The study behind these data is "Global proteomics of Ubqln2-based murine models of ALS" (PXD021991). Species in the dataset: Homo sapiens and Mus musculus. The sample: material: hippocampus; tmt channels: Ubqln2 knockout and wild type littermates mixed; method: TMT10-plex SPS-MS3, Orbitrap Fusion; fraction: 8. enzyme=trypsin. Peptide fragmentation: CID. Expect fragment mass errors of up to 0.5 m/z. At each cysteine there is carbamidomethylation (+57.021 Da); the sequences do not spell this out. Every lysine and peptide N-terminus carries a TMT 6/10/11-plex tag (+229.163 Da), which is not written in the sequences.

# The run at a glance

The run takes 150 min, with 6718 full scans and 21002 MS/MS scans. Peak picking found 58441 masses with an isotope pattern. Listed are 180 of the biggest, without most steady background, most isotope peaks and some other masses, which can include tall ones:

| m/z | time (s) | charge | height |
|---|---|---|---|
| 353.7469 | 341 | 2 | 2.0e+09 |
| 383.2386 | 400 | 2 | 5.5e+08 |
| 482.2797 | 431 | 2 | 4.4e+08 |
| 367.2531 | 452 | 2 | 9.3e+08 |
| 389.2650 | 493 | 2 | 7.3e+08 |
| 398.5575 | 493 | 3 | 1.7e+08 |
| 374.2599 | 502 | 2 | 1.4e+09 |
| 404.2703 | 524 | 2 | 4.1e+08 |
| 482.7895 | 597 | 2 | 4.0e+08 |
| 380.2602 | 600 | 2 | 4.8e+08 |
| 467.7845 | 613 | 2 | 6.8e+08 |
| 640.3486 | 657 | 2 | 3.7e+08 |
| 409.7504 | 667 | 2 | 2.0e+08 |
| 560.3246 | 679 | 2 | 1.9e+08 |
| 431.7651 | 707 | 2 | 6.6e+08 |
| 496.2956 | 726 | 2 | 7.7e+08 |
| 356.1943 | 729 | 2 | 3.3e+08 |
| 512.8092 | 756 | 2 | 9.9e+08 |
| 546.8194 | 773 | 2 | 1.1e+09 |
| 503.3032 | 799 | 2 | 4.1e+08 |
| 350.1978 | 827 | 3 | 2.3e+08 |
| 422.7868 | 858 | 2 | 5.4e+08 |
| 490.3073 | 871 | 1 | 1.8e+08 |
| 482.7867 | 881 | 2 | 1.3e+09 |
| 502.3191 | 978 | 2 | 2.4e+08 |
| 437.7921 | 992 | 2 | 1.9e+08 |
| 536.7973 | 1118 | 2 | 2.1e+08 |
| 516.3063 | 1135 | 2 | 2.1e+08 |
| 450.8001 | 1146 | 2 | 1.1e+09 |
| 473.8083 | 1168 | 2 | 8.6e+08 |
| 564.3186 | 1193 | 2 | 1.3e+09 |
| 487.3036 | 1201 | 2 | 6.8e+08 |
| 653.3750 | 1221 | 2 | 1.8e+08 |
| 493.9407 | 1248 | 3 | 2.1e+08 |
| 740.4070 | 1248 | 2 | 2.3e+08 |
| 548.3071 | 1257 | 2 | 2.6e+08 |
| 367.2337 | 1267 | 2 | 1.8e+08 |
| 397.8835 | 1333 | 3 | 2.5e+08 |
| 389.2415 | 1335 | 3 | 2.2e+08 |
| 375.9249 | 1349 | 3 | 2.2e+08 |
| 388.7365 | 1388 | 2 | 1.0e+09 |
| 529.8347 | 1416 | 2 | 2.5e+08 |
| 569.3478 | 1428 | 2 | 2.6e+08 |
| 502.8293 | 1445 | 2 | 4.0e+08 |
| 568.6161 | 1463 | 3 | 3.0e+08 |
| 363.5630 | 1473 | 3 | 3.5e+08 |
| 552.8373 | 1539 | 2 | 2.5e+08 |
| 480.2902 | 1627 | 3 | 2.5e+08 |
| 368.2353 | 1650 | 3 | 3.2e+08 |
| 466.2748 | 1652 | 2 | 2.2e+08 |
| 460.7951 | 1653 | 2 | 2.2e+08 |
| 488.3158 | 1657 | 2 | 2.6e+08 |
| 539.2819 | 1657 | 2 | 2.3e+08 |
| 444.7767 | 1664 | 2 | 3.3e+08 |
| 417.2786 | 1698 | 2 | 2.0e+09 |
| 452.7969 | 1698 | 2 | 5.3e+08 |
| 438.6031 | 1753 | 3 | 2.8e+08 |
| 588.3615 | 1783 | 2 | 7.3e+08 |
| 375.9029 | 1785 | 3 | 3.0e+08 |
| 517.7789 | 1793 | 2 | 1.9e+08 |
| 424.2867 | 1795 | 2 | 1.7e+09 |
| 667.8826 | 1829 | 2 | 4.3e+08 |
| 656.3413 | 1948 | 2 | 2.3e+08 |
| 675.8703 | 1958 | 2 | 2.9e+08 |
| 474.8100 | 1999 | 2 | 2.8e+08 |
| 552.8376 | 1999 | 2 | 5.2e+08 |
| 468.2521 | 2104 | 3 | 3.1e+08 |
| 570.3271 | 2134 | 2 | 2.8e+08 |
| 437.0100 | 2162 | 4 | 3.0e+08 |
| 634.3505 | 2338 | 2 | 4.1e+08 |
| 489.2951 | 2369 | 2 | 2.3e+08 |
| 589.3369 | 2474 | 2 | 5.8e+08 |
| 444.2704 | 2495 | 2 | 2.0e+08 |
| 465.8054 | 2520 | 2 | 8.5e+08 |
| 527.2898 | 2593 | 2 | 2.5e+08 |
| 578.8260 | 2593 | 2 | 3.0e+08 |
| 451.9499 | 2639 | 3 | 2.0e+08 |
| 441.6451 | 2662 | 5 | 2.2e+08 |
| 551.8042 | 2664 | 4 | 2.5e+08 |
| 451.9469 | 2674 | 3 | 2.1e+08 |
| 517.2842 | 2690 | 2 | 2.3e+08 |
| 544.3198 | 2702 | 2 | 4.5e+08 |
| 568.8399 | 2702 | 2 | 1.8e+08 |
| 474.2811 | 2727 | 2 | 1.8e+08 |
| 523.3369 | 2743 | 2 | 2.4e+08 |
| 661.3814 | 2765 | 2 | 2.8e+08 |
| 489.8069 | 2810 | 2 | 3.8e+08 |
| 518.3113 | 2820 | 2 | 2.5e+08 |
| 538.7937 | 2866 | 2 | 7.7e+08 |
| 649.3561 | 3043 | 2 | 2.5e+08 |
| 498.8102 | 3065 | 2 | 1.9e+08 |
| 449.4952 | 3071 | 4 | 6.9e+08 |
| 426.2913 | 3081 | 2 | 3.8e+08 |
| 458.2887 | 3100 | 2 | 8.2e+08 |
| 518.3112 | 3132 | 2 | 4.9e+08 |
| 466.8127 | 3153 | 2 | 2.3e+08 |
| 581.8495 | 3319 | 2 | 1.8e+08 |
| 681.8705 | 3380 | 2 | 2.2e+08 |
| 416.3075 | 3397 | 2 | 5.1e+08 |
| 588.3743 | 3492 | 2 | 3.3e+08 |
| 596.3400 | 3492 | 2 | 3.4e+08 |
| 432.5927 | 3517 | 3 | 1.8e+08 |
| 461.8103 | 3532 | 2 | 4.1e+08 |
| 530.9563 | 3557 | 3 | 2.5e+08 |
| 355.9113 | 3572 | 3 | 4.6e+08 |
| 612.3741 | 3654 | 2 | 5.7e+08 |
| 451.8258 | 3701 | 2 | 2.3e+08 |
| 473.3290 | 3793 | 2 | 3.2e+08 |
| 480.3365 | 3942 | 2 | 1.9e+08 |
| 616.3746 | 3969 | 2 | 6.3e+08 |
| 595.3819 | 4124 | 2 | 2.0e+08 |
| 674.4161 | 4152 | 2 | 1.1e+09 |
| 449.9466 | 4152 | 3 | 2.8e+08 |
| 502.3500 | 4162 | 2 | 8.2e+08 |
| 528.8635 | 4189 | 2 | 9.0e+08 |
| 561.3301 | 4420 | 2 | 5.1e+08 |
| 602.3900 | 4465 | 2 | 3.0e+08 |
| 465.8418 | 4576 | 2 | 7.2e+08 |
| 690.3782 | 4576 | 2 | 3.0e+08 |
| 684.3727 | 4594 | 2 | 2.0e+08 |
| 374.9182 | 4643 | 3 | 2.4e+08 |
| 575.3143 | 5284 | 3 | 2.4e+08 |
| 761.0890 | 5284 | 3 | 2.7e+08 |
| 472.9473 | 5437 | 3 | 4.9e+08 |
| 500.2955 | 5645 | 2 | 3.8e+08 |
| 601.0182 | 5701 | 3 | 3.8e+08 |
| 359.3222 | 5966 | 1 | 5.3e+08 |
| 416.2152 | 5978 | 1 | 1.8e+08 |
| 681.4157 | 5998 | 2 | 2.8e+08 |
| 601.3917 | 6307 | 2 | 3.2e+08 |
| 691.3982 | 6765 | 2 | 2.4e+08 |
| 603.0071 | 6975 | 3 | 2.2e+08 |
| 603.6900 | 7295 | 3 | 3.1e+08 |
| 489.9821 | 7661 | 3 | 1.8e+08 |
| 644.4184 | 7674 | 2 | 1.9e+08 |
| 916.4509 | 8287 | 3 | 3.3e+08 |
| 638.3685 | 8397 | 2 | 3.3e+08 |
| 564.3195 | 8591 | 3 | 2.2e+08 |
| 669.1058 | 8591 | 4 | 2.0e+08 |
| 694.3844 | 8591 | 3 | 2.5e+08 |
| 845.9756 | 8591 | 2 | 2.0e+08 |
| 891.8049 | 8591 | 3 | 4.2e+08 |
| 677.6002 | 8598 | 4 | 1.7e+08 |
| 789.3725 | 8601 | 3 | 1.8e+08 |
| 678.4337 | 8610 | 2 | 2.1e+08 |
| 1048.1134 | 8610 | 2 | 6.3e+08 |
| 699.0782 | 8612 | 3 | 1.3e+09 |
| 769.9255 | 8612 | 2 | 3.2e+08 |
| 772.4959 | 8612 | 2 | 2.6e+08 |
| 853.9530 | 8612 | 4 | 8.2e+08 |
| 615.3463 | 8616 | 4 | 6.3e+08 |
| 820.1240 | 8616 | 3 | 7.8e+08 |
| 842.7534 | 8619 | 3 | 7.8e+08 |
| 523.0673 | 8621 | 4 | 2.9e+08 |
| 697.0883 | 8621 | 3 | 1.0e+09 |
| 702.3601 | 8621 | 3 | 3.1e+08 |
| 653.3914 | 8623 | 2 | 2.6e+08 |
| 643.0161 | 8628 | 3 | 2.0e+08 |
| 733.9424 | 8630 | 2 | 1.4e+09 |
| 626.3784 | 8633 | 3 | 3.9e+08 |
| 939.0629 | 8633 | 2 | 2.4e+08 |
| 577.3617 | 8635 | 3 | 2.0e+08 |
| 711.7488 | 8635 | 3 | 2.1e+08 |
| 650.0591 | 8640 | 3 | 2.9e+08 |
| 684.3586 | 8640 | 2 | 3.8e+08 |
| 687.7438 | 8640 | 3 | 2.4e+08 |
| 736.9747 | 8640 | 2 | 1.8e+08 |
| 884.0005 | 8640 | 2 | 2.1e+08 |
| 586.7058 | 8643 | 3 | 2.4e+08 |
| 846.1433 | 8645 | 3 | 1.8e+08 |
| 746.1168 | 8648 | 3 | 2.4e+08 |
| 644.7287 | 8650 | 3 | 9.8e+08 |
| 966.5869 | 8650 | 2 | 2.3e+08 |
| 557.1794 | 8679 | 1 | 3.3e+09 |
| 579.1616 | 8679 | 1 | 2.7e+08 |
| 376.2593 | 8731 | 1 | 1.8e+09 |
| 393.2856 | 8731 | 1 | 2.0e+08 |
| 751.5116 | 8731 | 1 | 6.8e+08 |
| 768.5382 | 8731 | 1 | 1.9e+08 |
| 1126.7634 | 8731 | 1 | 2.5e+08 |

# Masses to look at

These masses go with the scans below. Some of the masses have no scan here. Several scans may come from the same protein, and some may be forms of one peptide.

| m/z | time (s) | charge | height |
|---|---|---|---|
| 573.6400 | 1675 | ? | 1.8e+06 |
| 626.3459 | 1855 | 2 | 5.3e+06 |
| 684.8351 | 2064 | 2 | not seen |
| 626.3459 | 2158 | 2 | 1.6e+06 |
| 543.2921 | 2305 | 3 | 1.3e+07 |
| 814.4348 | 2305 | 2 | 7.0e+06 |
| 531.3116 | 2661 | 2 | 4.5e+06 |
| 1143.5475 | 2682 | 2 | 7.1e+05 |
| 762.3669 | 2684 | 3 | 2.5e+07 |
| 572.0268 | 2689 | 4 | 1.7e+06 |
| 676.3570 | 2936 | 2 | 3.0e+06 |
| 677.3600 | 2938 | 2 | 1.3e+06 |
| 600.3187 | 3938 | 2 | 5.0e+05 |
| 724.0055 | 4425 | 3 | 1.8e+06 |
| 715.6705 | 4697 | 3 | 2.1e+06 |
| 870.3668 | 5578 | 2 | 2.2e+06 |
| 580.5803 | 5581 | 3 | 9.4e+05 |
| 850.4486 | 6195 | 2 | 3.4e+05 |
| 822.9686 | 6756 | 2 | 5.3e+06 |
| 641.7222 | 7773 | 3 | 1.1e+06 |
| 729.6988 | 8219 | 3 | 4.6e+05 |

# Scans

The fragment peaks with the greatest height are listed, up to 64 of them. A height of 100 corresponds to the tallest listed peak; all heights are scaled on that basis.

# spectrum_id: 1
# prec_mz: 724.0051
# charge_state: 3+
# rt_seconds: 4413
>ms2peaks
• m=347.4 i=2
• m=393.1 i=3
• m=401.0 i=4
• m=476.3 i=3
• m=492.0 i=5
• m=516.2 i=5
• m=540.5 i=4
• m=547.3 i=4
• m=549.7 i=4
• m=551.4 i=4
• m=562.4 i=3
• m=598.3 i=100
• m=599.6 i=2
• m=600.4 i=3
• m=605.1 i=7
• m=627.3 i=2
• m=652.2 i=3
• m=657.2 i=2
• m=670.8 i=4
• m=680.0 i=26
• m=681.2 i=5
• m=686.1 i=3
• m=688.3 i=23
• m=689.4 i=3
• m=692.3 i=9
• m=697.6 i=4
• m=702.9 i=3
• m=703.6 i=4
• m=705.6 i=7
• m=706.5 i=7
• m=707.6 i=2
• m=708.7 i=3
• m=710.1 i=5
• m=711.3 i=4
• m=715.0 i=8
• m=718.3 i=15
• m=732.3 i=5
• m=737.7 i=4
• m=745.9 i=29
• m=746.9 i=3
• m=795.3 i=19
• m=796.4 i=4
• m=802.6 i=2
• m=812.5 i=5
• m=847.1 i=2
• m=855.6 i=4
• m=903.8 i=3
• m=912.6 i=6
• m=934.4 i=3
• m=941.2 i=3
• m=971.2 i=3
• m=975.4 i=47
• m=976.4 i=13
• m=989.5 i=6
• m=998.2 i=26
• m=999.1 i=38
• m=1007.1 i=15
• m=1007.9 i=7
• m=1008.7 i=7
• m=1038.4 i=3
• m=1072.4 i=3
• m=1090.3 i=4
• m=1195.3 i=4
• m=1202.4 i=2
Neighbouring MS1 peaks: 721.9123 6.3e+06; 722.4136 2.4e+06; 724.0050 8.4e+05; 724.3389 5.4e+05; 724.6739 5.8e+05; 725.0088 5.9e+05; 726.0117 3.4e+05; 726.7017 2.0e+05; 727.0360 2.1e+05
Fragment matches:
y5 547.3
y7 +GQ 732.3
y9 +GW 975.4
y10 +D 1090.3
y12²⁺ +RE 688.3
y13²⁺ +D 745.9
b5 795.3
b8 +RED 1195.3
b8²⁺ 598.3
b16²⁺ 998.2
b4 or y12-NH3²⁺ 680.0
precursor-H2O³⁺ 718.3
b5 M+1 796.4
y9 M+1 976.4
Call: SFSEDREDGWGQSLGDR
ID confidence: 99%
Runners-up: n/a
Protein: Microtubule-associated serine/threonine-protein kinase 3 (Mast3, Q3U214)

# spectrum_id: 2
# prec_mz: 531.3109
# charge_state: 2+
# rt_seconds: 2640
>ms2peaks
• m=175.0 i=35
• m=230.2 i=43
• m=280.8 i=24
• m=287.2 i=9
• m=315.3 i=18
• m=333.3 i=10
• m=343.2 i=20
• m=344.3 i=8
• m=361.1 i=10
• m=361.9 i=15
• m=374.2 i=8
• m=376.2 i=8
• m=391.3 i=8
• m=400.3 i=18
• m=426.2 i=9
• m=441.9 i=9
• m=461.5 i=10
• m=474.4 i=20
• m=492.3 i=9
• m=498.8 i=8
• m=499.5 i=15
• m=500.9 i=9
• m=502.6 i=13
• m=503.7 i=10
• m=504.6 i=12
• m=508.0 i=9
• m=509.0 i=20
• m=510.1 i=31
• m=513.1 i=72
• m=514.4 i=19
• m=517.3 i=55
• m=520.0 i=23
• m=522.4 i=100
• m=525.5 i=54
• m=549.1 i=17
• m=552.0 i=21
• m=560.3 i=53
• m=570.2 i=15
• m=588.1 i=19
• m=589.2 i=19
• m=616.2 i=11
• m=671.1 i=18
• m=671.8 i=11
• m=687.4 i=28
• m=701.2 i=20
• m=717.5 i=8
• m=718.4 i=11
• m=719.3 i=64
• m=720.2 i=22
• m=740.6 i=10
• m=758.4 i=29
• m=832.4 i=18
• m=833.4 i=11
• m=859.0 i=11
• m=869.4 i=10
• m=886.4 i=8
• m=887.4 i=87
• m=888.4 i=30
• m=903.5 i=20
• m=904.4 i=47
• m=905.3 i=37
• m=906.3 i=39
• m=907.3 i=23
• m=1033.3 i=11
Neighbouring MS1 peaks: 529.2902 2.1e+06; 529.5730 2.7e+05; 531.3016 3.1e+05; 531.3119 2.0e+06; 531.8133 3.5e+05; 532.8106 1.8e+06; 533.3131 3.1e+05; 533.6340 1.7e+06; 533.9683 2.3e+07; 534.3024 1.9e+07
Fragment matches:
y1 +R 175.0
y3 +SE 391.3
y4 +T 492.3
y5 +G 549.1
y7 +GL 719.3
b1 +L 343.2
b2 +G 400.3
b4 +LG 570.2
b6 +TS 758.4
b7 +E 887.4
y3-NH3 374.2
y7-H2O 701.2
b7-H2O 869.4
precursor-H2O²⁺ 522.4
y7 M+1 720.2
b7 M+1 888.4
Call: LGLGTSER
ID confidence: 99%
Runners-up: n/a
Protein: Microtubule-associated serine/threonine-protein kinase 3 (Mast3, Q3U214)

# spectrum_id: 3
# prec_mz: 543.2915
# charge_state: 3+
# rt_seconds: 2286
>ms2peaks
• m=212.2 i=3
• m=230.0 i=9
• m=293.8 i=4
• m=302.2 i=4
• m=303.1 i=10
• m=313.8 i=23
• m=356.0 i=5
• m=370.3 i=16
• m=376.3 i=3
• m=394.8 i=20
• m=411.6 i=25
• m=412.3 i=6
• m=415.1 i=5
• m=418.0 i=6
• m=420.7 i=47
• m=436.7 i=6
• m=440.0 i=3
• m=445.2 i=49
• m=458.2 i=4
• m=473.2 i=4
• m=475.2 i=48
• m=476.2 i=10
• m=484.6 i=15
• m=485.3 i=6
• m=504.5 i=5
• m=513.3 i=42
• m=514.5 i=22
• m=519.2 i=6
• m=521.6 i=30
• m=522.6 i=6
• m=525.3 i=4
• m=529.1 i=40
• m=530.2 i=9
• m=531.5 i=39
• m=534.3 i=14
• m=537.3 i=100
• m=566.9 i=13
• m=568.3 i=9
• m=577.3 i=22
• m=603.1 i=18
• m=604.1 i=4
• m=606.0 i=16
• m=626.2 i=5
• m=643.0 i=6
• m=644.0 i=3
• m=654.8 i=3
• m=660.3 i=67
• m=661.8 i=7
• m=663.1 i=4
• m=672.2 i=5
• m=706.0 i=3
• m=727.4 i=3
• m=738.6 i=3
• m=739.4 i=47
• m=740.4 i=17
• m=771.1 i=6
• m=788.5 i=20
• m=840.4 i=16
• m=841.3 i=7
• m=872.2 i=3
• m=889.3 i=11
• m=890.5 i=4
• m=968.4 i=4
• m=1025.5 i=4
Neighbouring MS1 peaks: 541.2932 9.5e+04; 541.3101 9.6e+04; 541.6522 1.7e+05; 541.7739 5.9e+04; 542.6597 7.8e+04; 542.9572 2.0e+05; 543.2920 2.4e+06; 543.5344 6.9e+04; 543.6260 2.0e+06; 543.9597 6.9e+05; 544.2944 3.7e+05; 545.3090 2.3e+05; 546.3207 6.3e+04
Fragment matches:
y2 +QR 303.1
y3 +D 418.0
y4 +G 475.2
y5 +Q 603.1
y5²⁺ 302.2
y6 +G 660.3
y7 +Q 788.5
y7²⁺ 394.8
y8 +T 889.3
y8²⁺ 445.2
b3 +EVA 529.1
b4 +P 626.2
b4²⁺ 313.8
b5 +I 739.4
b5²⁺ 370.3
b6 +T 840.4
b6²⁺ 420.7
b7 +Q 968.4
b7²⁺ 484.6
b8 +G 1025.5
b8²⁺ 513.3
b10²⁺ +QG 606.0
b12²⁺ +DQ 727.4
b9-H2O²⁺ 568.3
precursor-H2O³⁺ 537.3
y4 M+1 476.2
b3 M+1 530.2
y5 M+1 604.1
b5 M+1 740.4
b6 M+1 841.3
Call: EVAPITQGQGDQR
ID confidence: 99%
Runners-up: n/a
Protein: Plexin-A1 (Plxna1, P70206)

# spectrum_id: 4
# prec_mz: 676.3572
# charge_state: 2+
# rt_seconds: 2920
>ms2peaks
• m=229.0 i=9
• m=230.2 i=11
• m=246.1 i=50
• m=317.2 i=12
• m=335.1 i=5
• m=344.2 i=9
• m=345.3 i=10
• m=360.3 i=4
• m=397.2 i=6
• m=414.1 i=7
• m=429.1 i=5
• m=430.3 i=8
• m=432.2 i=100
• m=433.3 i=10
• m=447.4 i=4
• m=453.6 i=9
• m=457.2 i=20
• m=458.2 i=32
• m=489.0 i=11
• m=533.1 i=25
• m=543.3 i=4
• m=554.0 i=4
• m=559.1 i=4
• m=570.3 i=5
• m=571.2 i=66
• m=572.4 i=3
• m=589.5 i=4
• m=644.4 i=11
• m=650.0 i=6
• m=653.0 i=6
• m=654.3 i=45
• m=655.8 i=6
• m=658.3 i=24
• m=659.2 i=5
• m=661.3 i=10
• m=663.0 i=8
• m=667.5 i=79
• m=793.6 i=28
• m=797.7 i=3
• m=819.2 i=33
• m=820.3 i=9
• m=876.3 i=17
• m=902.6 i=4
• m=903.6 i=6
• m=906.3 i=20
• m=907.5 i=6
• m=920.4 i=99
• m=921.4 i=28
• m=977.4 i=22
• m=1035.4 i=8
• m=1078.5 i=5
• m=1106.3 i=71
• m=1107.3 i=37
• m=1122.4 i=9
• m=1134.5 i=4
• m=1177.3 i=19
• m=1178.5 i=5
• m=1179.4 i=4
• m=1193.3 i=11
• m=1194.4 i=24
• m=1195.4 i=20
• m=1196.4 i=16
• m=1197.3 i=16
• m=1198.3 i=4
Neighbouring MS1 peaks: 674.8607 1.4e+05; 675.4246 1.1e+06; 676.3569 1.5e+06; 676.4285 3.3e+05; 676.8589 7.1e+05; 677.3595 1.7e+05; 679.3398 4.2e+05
Fragment matches:
y2 +AR 246.1
y5 +LAE 559.1
y7 +PY 819.2
y8 +T 920.4
y9 +D 1035.4
b1 +S 317.2
b2 +D 432.2
b3 +T 533.1
b6 +PYL 906.3
b7 +A 977.4
b8 +E 1106.3
b9 +A 1177.3
y2-NH3 229.0
y4-NH3 429.1
b2-H2O 414.1
a8 1078.5
precursor-H2O²⁺ 667.5
b2 M+1 433.3
y7 M+1 820.3
b6 M+1 907.5
y8 M+1 921.4
b8 M+1 1107.3
b9 M+1 1178.5
Call: SDTPYLAEAR
ID confidence: 99%
Runners-up: n/a
Protein: Phosphatase and actin regulator 1 (Phactr1, Q2M3X8)

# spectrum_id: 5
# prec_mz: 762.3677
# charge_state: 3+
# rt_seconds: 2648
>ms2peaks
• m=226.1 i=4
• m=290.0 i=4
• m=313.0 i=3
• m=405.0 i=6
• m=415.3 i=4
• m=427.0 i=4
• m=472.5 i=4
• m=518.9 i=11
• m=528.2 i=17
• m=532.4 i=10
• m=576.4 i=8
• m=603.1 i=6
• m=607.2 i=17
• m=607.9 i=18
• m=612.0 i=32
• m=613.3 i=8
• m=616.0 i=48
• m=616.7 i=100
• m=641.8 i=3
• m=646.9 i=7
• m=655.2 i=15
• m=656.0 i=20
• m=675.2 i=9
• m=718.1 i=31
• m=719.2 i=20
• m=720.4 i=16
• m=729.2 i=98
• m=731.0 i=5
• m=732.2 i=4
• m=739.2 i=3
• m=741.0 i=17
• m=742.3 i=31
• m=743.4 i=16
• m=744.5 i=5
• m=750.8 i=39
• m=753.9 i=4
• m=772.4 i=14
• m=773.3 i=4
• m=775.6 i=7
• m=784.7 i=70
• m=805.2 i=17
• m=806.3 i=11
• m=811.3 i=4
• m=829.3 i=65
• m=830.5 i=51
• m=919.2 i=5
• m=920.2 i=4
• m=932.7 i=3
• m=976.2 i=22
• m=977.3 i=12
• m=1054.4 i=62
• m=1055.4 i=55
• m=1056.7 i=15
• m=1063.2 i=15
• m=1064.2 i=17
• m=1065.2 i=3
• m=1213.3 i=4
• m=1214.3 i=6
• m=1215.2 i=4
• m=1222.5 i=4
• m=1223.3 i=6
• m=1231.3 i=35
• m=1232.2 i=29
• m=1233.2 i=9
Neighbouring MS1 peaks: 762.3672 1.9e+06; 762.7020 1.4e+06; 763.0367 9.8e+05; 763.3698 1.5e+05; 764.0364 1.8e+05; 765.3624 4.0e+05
Fragment matches:
y2 +DR 290.0
y3 +D 405.0
y6 +PSE 718.1
y7 +S 805.2
y8 +N 919.2
y9 +G 976.2
y10 +S 1063.2
y10²⁺ 532.4
y12 +PA 1231.3
y12²⁺ 616.7
y14²⁺ +PQ 729.2
y15²⁺ +S 772.4
b5 613.3
b6 +E 742.3
b7 +S 829.3
b9 +PQ 1054.4
b10²⁺ +P 576.4
b11 +A 1222.5
b11²⁺ 612.0
b12²⁺ +S 655.2
b14²⁺ +GN 741.0
b15²⁺ +S 784.7
y5-H2O 603.1
y12-H2O²⁺ 607.2
b7-H2O 811.3
b13-H2O²⁺ or b13-NH3²⁺ 675.2
b6 M+1 743.4
y7 M+1 806.3
y8 M+1 920.2
y9 M+1 977.3
y12 M+1 1232.2
Call: LAAGAESPQPASGNSPSEDDR
ID confidence: 99%
Runners-up: n/a
Protein: Protein kinase C epsilon type (Prkce, P16054)

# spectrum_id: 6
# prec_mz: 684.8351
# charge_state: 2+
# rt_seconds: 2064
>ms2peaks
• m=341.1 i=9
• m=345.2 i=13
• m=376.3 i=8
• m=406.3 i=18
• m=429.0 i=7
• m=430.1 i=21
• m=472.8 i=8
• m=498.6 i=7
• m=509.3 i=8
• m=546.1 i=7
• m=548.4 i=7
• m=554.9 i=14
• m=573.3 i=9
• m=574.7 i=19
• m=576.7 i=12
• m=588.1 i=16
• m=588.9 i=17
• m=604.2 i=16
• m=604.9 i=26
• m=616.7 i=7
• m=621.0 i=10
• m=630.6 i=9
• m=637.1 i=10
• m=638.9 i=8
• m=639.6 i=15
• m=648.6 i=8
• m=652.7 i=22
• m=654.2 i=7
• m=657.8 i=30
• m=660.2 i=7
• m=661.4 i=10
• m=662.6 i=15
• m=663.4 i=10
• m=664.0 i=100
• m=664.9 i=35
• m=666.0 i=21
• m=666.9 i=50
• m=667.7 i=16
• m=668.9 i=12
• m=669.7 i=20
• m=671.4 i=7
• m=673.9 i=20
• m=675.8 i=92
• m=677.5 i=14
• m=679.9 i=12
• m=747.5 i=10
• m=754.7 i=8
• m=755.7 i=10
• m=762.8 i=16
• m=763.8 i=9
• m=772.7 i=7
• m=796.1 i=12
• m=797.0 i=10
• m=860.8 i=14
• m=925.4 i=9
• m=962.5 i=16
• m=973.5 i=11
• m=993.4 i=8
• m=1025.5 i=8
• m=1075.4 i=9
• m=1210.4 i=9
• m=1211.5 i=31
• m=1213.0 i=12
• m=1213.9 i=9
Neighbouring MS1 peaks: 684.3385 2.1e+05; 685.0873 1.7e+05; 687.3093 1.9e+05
Fragment matches:
y4 509.3
y8 925.4
b1 +D 345.2
b3 +VE 573.3
b4 +S 660.2
b5 +S 747.5
precursor-H2O²⁺ 675.8
Call: DVESSLSSCR
ID confidence: 99%
Runners-up: n/a
Protein: Phospholipid-transporting ATPase ABCA1 (Abca1, P41233)

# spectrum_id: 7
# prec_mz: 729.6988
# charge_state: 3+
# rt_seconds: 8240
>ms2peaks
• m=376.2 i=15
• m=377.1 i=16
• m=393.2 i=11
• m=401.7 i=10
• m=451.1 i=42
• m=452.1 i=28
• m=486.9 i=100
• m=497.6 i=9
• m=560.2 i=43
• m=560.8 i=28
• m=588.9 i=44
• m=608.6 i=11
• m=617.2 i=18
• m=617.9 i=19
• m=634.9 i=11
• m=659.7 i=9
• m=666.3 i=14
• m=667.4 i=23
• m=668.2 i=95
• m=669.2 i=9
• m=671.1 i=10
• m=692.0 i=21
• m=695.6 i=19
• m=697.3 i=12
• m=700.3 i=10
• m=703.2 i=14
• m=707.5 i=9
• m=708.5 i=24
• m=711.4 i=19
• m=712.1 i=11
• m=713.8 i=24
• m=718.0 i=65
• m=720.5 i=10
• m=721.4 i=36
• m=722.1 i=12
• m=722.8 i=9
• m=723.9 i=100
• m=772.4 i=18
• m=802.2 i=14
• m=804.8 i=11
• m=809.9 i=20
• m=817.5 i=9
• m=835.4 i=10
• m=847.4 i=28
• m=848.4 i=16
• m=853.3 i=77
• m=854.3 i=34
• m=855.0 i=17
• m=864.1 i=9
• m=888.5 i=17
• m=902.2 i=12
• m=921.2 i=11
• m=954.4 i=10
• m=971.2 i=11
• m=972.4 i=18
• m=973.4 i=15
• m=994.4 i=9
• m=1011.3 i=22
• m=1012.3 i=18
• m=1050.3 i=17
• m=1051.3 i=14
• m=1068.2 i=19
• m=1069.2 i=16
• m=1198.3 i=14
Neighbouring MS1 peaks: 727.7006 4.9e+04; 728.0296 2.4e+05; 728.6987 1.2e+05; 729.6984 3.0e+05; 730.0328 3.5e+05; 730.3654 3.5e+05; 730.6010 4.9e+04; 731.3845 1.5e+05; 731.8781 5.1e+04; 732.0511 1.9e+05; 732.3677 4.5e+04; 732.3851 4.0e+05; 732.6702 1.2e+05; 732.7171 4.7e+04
Fragment matches:
y3 +SDR 377.1
y7 853.3
y8 +T 954.4
y9 +G 1011.3
y10 +G 1068.2
b6 802.2
b7²⁺ +V 451.1
b8 +A 972.4
b8²⁺ 486.9
b9²⁺ +F 560.2
b10²⁺ +G 588.9
b11²⁺ +G 617.2
b12²⁺ +T 668.2
b5-H2O 671.1
precursor-H2O³⁺ 723.9
y7 M+1 854.3
y9 M+1 1012.3
y10 M+1 1069.2
Call: SDVASLVAFGGTPYTDSDR
ID confidence: 90%
Runners-up: n/a
Protein: Kelch-like protein 26 (Klhl26, Q8BGY4)

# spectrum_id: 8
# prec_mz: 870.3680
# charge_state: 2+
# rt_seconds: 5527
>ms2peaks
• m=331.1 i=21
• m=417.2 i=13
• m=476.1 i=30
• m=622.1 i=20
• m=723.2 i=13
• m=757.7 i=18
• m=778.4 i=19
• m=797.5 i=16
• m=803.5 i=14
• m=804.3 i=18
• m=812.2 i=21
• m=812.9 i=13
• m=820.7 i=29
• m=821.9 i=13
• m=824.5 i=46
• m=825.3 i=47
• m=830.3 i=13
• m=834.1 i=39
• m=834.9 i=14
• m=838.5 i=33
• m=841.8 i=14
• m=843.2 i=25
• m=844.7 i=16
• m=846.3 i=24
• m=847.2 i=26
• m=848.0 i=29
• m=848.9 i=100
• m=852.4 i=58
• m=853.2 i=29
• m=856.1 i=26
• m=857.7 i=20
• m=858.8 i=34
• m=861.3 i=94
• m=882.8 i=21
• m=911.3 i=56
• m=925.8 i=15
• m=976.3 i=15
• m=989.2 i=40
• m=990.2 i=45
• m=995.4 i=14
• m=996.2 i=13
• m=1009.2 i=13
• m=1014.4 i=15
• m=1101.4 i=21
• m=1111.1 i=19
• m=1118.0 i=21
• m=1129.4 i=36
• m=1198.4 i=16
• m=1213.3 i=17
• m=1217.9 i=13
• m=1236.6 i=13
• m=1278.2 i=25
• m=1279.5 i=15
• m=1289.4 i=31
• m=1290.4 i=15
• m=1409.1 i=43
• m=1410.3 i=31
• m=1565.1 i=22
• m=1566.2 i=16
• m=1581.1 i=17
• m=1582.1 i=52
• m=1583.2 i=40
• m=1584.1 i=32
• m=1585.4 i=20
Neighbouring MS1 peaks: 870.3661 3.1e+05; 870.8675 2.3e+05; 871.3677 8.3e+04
Fragment matches:
y7 989.2
y9 +CE 1278.2
y10 +M 1409.1
b1 +T 331.1
b3 +MC 622.1
b5 +EC 911.3
b7 +MS 1129.4
b8 +C 1289.4
y6-NH3 812.2
a4 723.2
y8-NH3 or a7 1101.4
precursor-H2O²⁺ 861.3
b8 M+1 1290.4
Call: TMCECMSCYLR
ID confidence: 99%
Runners-up: n/a
Protein: Cullin-3 (Cul3, Q9JLV5)

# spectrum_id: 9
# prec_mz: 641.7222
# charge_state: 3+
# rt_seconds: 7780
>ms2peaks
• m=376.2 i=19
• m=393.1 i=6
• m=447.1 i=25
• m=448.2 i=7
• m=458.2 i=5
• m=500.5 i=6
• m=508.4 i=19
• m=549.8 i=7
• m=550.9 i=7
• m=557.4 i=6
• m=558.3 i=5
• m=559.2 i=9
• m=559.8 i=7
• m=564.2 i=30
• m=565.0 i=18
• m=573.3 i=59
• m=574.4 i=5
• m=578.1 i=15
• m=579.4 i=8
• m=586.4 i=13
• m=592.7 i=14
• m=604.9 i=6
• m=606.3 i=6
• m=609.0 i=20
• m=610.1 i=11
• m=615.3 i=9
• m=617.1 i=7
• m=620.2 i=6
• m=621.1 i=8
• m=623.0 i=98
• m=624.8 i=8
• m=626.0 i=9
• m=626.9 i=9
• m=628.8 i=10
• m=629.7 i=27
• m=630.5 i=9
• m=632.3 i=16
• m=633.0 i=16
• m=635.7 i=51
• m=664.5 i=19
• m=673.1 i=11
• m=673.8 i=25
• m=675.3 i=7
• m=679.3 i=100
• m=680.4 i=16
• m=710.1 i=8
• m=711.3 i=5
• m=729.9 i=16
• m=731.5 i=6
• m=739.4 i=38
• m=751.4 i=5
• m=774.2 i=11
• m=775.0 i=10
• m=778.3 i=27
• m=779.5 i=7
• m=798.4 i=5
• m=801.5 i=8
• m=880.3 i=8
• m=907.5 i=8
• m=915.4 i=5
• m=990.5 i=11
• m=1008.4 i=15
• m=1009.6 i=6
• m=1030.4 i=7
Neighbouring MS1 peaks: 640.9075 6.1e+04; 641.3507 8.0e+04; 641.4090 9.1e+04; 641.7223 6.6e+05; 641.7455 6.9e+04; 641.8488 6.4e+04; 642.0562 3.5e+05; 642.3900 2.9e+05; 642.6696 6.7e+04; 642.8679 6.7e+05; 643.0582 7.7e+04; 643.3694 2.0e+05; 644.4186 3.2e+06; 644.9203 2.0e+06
Fragment matches:
y1 +K 376.2
y2 +A 447.1
y3 +M 578.1
y4 +T 679.3
y5 +V 778.3
y6 +H 915.4
y6²⁺ 458.2
y9²⁺ +PAT 592.7
b5 739.4
b7 +PA 907.5
b8 +T 1008.4
b9²⁺ +H 573.3
b10²⁺ +V 623.0
b11²⁺ +T 673.8
b13²⁺ +MA 774.2
b8-H2O 990.5
b9-H2O²⁺ 564.2
b11-H2O²⁺ 664.5
b12-H2O²⁺ 729.9
precursor-H2O³⁺ 635.7
y2 M+1 448.2
y4 M+1 680.4
y5 M+1 779.5
Call: VSPLLPATHVTMAK
ID confidence: 99%
Runners-up: n/a
Protein: Isoleucine--tRNA ligase, mitochondrial (Iars2, Q8BIJ6)

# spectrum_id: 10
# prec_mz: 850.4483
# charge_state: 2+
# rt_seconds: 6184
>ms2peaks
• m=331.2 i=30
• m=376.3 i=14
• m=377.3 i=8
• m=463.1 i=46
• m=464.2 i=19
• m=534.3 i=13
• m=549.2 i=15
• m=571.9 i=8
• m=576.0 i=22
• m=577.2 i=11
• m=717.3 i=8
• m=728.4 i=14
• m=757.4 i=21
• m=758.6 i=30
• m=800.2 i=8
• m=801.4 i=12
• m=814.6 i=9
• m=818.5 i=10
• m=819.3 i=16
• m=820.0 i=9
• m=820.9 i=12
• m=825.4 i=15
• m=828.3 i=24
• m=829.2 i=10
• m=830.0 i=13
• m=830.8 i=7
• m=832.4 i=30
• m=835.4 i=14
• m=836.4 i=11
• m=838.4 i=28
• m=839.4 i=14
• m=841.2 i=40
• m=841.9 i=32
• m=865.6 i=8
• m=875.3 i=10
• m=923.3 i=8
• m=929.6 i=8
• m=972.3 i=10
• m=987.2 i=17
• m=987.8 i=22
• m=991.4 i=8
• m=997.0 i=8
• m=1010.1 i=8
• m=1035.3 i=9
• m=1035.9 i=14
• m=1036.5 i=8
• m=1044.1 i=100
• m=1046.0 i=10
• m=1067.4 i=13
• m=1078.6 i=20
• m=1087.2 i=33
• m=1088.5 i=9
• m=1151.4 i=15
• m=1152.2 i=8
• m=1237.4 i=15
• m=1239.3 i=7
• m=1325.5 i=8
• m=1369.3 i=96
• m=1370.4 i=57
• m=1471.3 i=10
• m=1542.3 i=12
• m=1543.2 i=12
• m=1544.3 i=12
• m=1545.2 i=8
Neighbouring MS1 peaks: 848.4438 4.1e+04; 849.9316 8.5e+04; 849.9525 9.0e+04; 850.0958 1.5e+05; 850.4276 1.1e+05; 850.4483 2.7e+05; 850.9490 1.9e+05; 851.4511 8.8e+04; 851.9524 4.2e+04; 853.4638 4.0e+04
Fragment matches:
y5 549.2
y7 +FE 825.4
y8 +F 972.3
y13 1369.3
b1 +T 331.2
b6 728.4
b7 +F 875.3
b9 +FE 1151.4
b11 +SS 1325.5
precursor-H2O²⁺ 841.2
b9 M+1 1152.2
y13 M+1 1370.4
Call: TPSGGVFFESSVTR
ID confidence: 90%
Runners-up: n/a
Protein: Sushi domain-containing protein 4 (Susd4, Q8BH32)

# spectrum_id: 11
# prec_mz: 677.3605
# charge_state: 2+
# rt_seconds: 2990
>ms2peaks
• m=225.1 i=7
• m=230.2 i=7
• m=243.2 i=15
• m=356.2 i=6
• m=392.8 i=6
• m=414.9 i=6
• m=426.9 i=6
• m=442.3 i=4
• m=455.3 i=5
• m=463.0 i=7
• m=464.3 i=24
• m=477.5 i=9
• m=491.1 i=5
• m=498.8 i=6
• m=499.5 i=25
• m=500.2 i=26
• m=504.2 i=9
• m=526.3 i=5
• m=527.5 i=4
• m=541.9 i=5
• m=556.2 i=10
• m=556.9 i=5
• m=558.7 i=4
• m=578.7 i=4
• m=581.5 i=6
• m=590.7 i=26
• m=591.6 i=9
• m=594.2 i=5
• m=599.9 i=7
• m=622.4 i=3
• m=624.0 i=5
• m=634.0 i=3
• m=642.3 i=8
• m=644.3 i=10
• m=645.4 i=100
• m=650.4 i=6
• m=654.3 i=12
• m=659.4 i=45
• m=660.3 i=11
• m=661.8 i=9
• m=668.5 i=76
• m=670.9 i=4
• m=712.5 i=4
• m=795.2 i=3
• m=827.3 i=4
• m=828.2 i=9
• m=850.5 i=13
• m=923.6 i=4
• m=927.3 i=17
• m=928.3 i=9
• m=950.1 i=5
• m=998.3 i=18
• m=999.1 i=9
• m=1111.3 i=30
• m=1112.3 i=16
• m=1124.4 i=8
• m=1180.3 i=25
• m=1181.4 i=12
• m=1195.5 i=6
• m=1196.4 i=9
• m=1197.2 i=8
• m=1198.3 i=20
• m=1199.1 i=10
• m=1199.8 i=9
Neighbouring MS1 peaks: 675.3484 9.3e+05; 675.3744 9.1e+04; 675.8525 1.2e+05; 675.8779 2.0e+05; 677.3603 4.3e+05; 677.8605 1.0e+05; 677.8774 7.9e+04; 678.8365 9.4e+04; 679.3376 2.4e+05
Fragment matches:
y3 +LSH 356.2
y4 +A 426.9
y5 +V 526.3
b4 642.3
b5 +W 828.2
b6 +V 927.3
b6²⁺ 464.3
b7 +A 998.3
b8 +L 1111.3
b8²⁺ 556.2
b9 +S 1198.3
y7-H2O 795.2
b9-H2O 1180.3
precursor-H2O²⁺ 668.5
b6 M+1 928.3
b7 M+1 999.1
b8 M+1 1112.3
b9-H2O M+1 1181.4
Call: SSHTWVALSH
ID confidence: 99%
Runners-up: n/a
Protein: Sodium/potassium-transporting ATPase subunit alpha-3 (Atp1a3, Q6PIC6)

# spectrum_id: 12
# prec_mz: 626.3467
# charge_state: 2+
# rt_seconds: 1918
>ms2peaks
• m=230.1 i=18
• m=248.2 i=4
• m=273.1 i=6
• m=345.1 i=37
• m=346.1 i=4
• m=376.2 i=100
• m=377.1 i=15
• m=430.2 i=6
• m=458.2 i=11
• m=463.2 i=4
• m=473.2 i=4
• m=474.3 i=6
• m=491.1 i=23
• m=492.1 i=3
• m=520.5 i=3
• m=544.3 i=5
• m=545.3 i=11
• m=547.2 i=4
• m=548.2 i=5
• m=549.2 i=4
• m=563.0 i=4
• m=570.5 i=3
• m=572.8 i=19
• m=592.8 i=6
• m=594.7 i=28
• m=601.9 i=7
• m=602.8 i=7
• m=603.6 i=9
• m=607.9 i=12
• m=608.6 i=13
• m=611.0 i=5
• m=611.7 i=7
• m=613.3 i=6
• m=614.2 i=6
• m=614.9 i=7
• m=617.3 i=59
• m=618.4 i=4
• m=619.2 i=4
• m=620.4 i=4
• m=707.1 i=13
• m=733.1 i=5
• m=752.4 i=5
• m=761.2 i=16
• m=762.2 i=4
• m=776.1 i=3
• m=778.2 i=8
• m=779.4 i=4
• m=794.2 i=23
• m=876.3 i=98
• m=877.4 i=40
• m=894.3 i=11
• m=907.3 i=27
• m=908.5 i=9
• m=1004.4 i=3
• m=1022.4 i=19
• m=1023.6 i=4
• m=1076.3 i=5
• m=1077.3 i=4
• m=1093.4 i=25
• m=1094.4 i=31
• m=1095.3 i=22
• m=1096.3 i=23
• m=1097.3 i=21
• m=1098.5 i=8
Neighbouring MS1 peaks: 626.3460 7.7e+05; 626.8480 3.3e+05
Fragment matches:
y1 +K 376.2
y2 +D 491.1
y4 +SE 707.1
y5 +S 794.2
y6 +L 907.3
b1 +D 345.1
b2 +L 458.2
b3 +S 545.3
b5 +SE 761.2
b6 +D 876.3
y2-H2O 473.2
b4-H2O 614.2
a2 430.2
precursor-H2O²⁺ 617.3
y1 M+1 377.1
y2 M+1 492.1
b5 M+1 762.2
b6 M+1 877.4
y6 M+1 908.5
Call: DLSSEDK
ID confidence: 90%
Runners-up: n/a
Protein: Tetraspanin-2 (Tspan2, Q922J6)

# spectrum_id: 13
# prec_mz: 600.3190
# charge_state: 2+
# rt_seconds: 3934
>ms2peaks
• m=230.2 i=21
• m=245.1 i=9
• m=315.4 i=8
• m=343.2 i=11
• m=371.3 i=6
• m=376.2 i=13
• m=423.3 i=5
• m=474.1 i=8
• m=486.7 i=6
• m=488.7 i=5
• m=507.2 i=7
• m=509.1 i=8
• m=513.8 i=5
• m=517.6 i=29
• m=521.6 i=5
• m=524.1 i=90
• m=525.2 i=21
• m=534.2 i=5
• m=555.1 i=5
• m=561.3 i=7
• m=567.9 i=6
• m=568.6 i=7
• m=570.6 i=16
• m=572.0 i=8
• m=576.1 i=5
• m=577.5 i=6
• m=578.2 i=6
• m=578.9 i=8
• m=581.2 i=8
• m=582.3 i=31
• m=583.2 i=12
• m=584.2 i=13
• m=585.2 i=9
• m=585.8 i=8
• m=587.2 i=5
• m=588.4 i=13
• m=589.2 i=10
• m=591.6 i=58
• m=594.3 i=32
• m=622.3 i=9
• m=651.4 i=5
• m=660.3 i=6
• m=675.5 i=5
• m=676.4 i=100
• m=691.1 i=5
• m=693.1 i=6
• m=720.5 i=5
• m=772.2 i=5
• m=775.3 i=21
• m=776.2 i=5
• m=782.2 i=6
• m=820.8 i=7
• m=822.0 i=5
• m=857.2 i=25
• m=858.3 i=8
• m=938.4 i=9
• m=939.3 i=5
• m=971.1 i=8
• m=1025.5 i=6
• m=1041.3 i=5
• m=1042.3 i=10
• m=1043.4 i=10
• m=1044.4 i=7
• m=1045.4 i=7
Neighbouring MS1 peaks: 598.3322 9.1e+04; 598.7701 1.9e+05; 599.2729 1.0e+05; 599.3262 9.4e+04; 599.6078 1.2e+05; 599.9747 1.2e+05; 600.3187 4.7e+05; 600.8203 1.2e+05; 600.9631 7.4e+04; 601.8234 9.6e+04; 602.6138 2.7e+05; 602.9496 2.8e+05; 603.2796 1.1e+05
Fragment matches:
y4 524.1
y7 +MSD 857.2
b1 +I 343.2
b2 +M 474.1
b3 +S 561.3
b4 +D 676.4
b5 +V 775.3
b6 +Y 938.4
b7 +S 1025.5
y2-NH3 245.1
y4-NH3 507.2
y5-NH3 622.3
precursor-H2O²⁺ 591.6
y4 M+1 525.2
b5 M+1 776.2
y7 M+1 858.3
b6 M+1 939.3
Call: IMSDVYSR
ID confidence: 99%
Runners-up: n/a
Protein: A-kinase anchor protein 13 (Akap13, E9Q394)

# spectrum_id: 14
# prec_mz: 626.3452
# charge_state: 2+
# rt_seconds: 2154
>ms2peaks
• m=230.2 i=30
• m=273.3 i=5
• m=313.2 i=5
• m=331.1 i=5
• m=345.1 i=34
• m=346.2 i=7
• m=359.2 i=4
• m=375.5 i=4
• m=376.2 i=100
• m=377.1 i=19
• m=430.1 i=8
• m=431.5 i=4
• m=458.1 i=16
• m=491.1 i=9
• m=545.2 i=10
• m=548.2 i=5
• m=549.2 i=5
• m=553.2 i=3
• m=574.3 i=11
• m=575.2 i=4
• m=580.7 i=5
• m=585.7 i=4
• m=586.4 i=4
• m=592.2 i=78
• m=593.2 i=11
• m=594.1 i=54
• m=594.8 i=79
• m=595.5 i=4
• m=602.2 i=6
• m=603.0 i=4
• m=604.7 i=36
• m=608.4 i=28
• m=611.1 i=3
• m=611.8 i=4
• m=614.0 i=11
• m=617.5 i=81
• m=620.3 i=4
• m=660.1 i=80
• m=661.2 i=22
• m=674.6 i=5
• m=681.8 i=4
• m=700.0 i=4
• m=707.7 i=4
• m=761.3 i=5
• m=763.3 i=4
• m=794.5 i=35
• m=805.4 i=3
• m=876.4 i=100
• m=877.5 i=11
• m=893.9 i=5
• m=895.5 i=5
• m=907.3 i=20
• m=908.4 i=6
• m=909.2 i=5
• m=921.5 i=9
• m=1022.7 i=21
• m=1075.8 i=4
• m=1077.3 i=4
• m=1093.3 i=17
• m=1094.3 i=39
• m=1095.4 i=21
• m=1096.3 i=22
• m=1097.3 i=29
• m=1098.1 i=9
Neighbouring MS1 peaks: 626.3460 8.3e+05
Fragment matches:
y1 +K 376.2
y2 +D 491.1
y3 +T 592.2
y5 +SD 794.5
y6 +L 907.3
b1 +D 345.1
b2 +L 458.1
b3 +S 545.2
b4 +D 660.1
b5 +T 761.3
b6 +D 876.4
y1-NH3 359.2
y3-H2O 574.3
a2 430.1
precursor-H2O²⁺ 617.5
y1 M+1 377.1
y3 M+1 593.2
b4 M+1 661.2
b6 M+1 877.5
y6 M+1 908.4
Call: DLSDTDK
ID confidence: 85%
Runners-up: none of these (confidence 15%)
Protein: A-kinase anchor protein 13 (Akap13, E9Q394)

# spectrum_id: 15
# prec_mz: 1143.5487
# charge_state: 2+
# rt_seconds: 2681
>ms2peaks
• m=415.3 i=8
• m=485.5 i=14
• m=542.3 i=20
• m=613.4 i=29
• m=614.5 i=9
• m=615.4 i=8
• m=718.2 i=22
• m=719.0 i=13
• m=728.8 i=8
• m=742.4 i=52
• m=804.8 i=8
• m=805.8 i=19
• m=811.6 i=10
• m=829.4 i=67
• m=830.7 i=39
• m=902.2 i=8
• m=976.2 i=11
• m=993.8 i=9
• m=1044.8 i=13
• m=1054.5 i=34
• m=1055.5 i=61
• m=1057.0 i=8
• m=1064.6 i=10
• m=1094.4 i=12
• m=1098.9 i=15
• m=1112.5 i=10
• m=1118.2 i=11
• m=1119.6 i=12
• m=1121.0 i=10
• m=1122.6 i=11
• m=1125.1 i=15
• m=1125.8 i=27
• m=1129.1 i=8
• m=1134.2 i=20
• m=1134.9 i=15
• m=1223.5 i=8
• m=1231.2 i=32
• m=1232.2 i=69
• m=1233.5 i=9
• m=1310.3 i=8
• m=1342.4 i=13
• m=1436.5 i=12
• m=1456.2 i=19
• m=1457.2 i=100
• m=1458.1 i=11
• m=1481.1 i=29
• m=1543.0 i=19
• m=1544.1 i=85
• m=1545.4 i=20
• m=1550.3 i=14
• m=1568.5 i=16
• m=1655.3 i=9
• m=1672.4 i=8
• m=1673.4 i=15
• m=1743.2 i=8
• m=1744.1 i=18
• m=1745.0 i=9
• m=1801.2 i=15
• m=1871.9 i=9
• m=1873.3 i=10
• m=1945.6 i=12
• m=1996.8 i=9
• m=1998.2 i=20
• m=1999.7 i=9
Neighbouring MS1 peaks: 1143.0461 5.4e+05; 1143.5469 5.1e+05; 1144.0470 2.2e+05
Fragment matches:
y6 718.2
y9 +GNS 976.2
y12 +PAS 1231.2
y14²⁺ +PQ 728.8
y16 +ES 1672.4
y19 +AGA 1871.9
b3 +LAA 485.5
b4 +G 542.3
b5 +A 613.4
b6 +E 742.4
b7 +S 829.4
b9 +PQ 1054.5
y8-NH3 902.2
y13-NH3 1342.4
b7-H2O 811.6
precursor-H2O²⁺ 1134.2
b5 M+1 614.5
Call: LAAGAESPQPASGNSPSEDDR picked at isotope +1
ID confidence: 99%
Runners-up: n/a
Protein: Protein kinase C epsilon type (Prkce, P16054)

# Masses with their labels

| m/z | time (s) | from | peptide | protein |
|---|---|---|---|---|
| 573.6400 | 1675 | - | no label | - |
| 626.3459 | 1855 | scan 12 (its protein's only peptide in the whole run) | DLSSEDK | Tspan2 (rests on one peptide) |
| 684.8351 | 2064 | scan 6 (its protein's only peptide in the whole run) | DVESSLSSCR | Abca1 (rests on one peptide) |
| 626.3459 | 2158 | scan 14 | DLSDTDK | Akap13 |
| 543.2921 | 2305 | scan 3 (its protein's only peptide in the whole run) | EVAPITQGQGDQR | Plxna1 (rests on one peptide) |
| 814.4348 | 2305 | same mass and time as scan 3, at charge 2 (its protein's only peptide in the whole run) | EVAPITQGQGDQR | Plxna1 (rests on one peptide) |
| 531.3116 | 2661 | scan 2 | LGLGTSER | Mast3 |
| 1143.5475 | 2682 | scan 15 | LAAGAESPQPASGNSPSEDDR picked at isotope +1 | Prkce |
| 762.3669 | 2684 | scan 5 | LAAGAESPQPASGNSPSEDDR | Prkce |
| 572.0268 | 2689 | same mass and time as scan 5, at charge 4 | LAAGAESPQPASGNSPSEDDR | Prkce |
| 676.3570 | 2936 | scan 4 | SDTPYLAEAR | Phactr1 |
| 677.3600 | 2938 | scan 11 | SSHTWVALSH | Atp1a3 |
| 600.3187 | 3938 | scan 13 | IMSDVYSR | Akap13 |
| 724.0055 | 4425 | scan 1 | SFSEDREDGWGQSLGDR | Mast3 |
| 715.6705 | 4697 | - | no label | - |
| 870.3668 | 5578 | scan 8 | TMCECMSCYLR | Cul3 |
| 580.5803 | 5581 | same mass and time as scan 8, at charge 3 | TMCECMSCYLR | Cul3 |
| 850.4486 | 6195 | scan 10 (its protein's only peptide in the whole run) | TPSGGVFFESSVTR | Susd4 (rests on one peptide) |
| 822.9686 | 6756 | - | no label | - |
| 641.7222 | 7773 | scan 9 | VSPLLPATHVTMAK | Iars2 |
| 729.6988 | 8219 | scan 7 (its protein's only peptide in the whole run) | SDVASLVAFGGTPYTDSDR | Klhl26 (rests on one peptide) |

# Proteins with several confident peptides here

- Scans 1 and 2: 2 peptides of Microtubule-associated serine/threonine-protein kinase 3 (Mast3, Q3U214). These scans cover residues 748-764 and 1241-1248 of its 1321 residues.
- Scans 13 and 14: 2 peptides of A-kinase anchor protein 13 (Akap13, E9Q394). These scans cover residues 826-832 and 1978-1985 of its 2776 residues.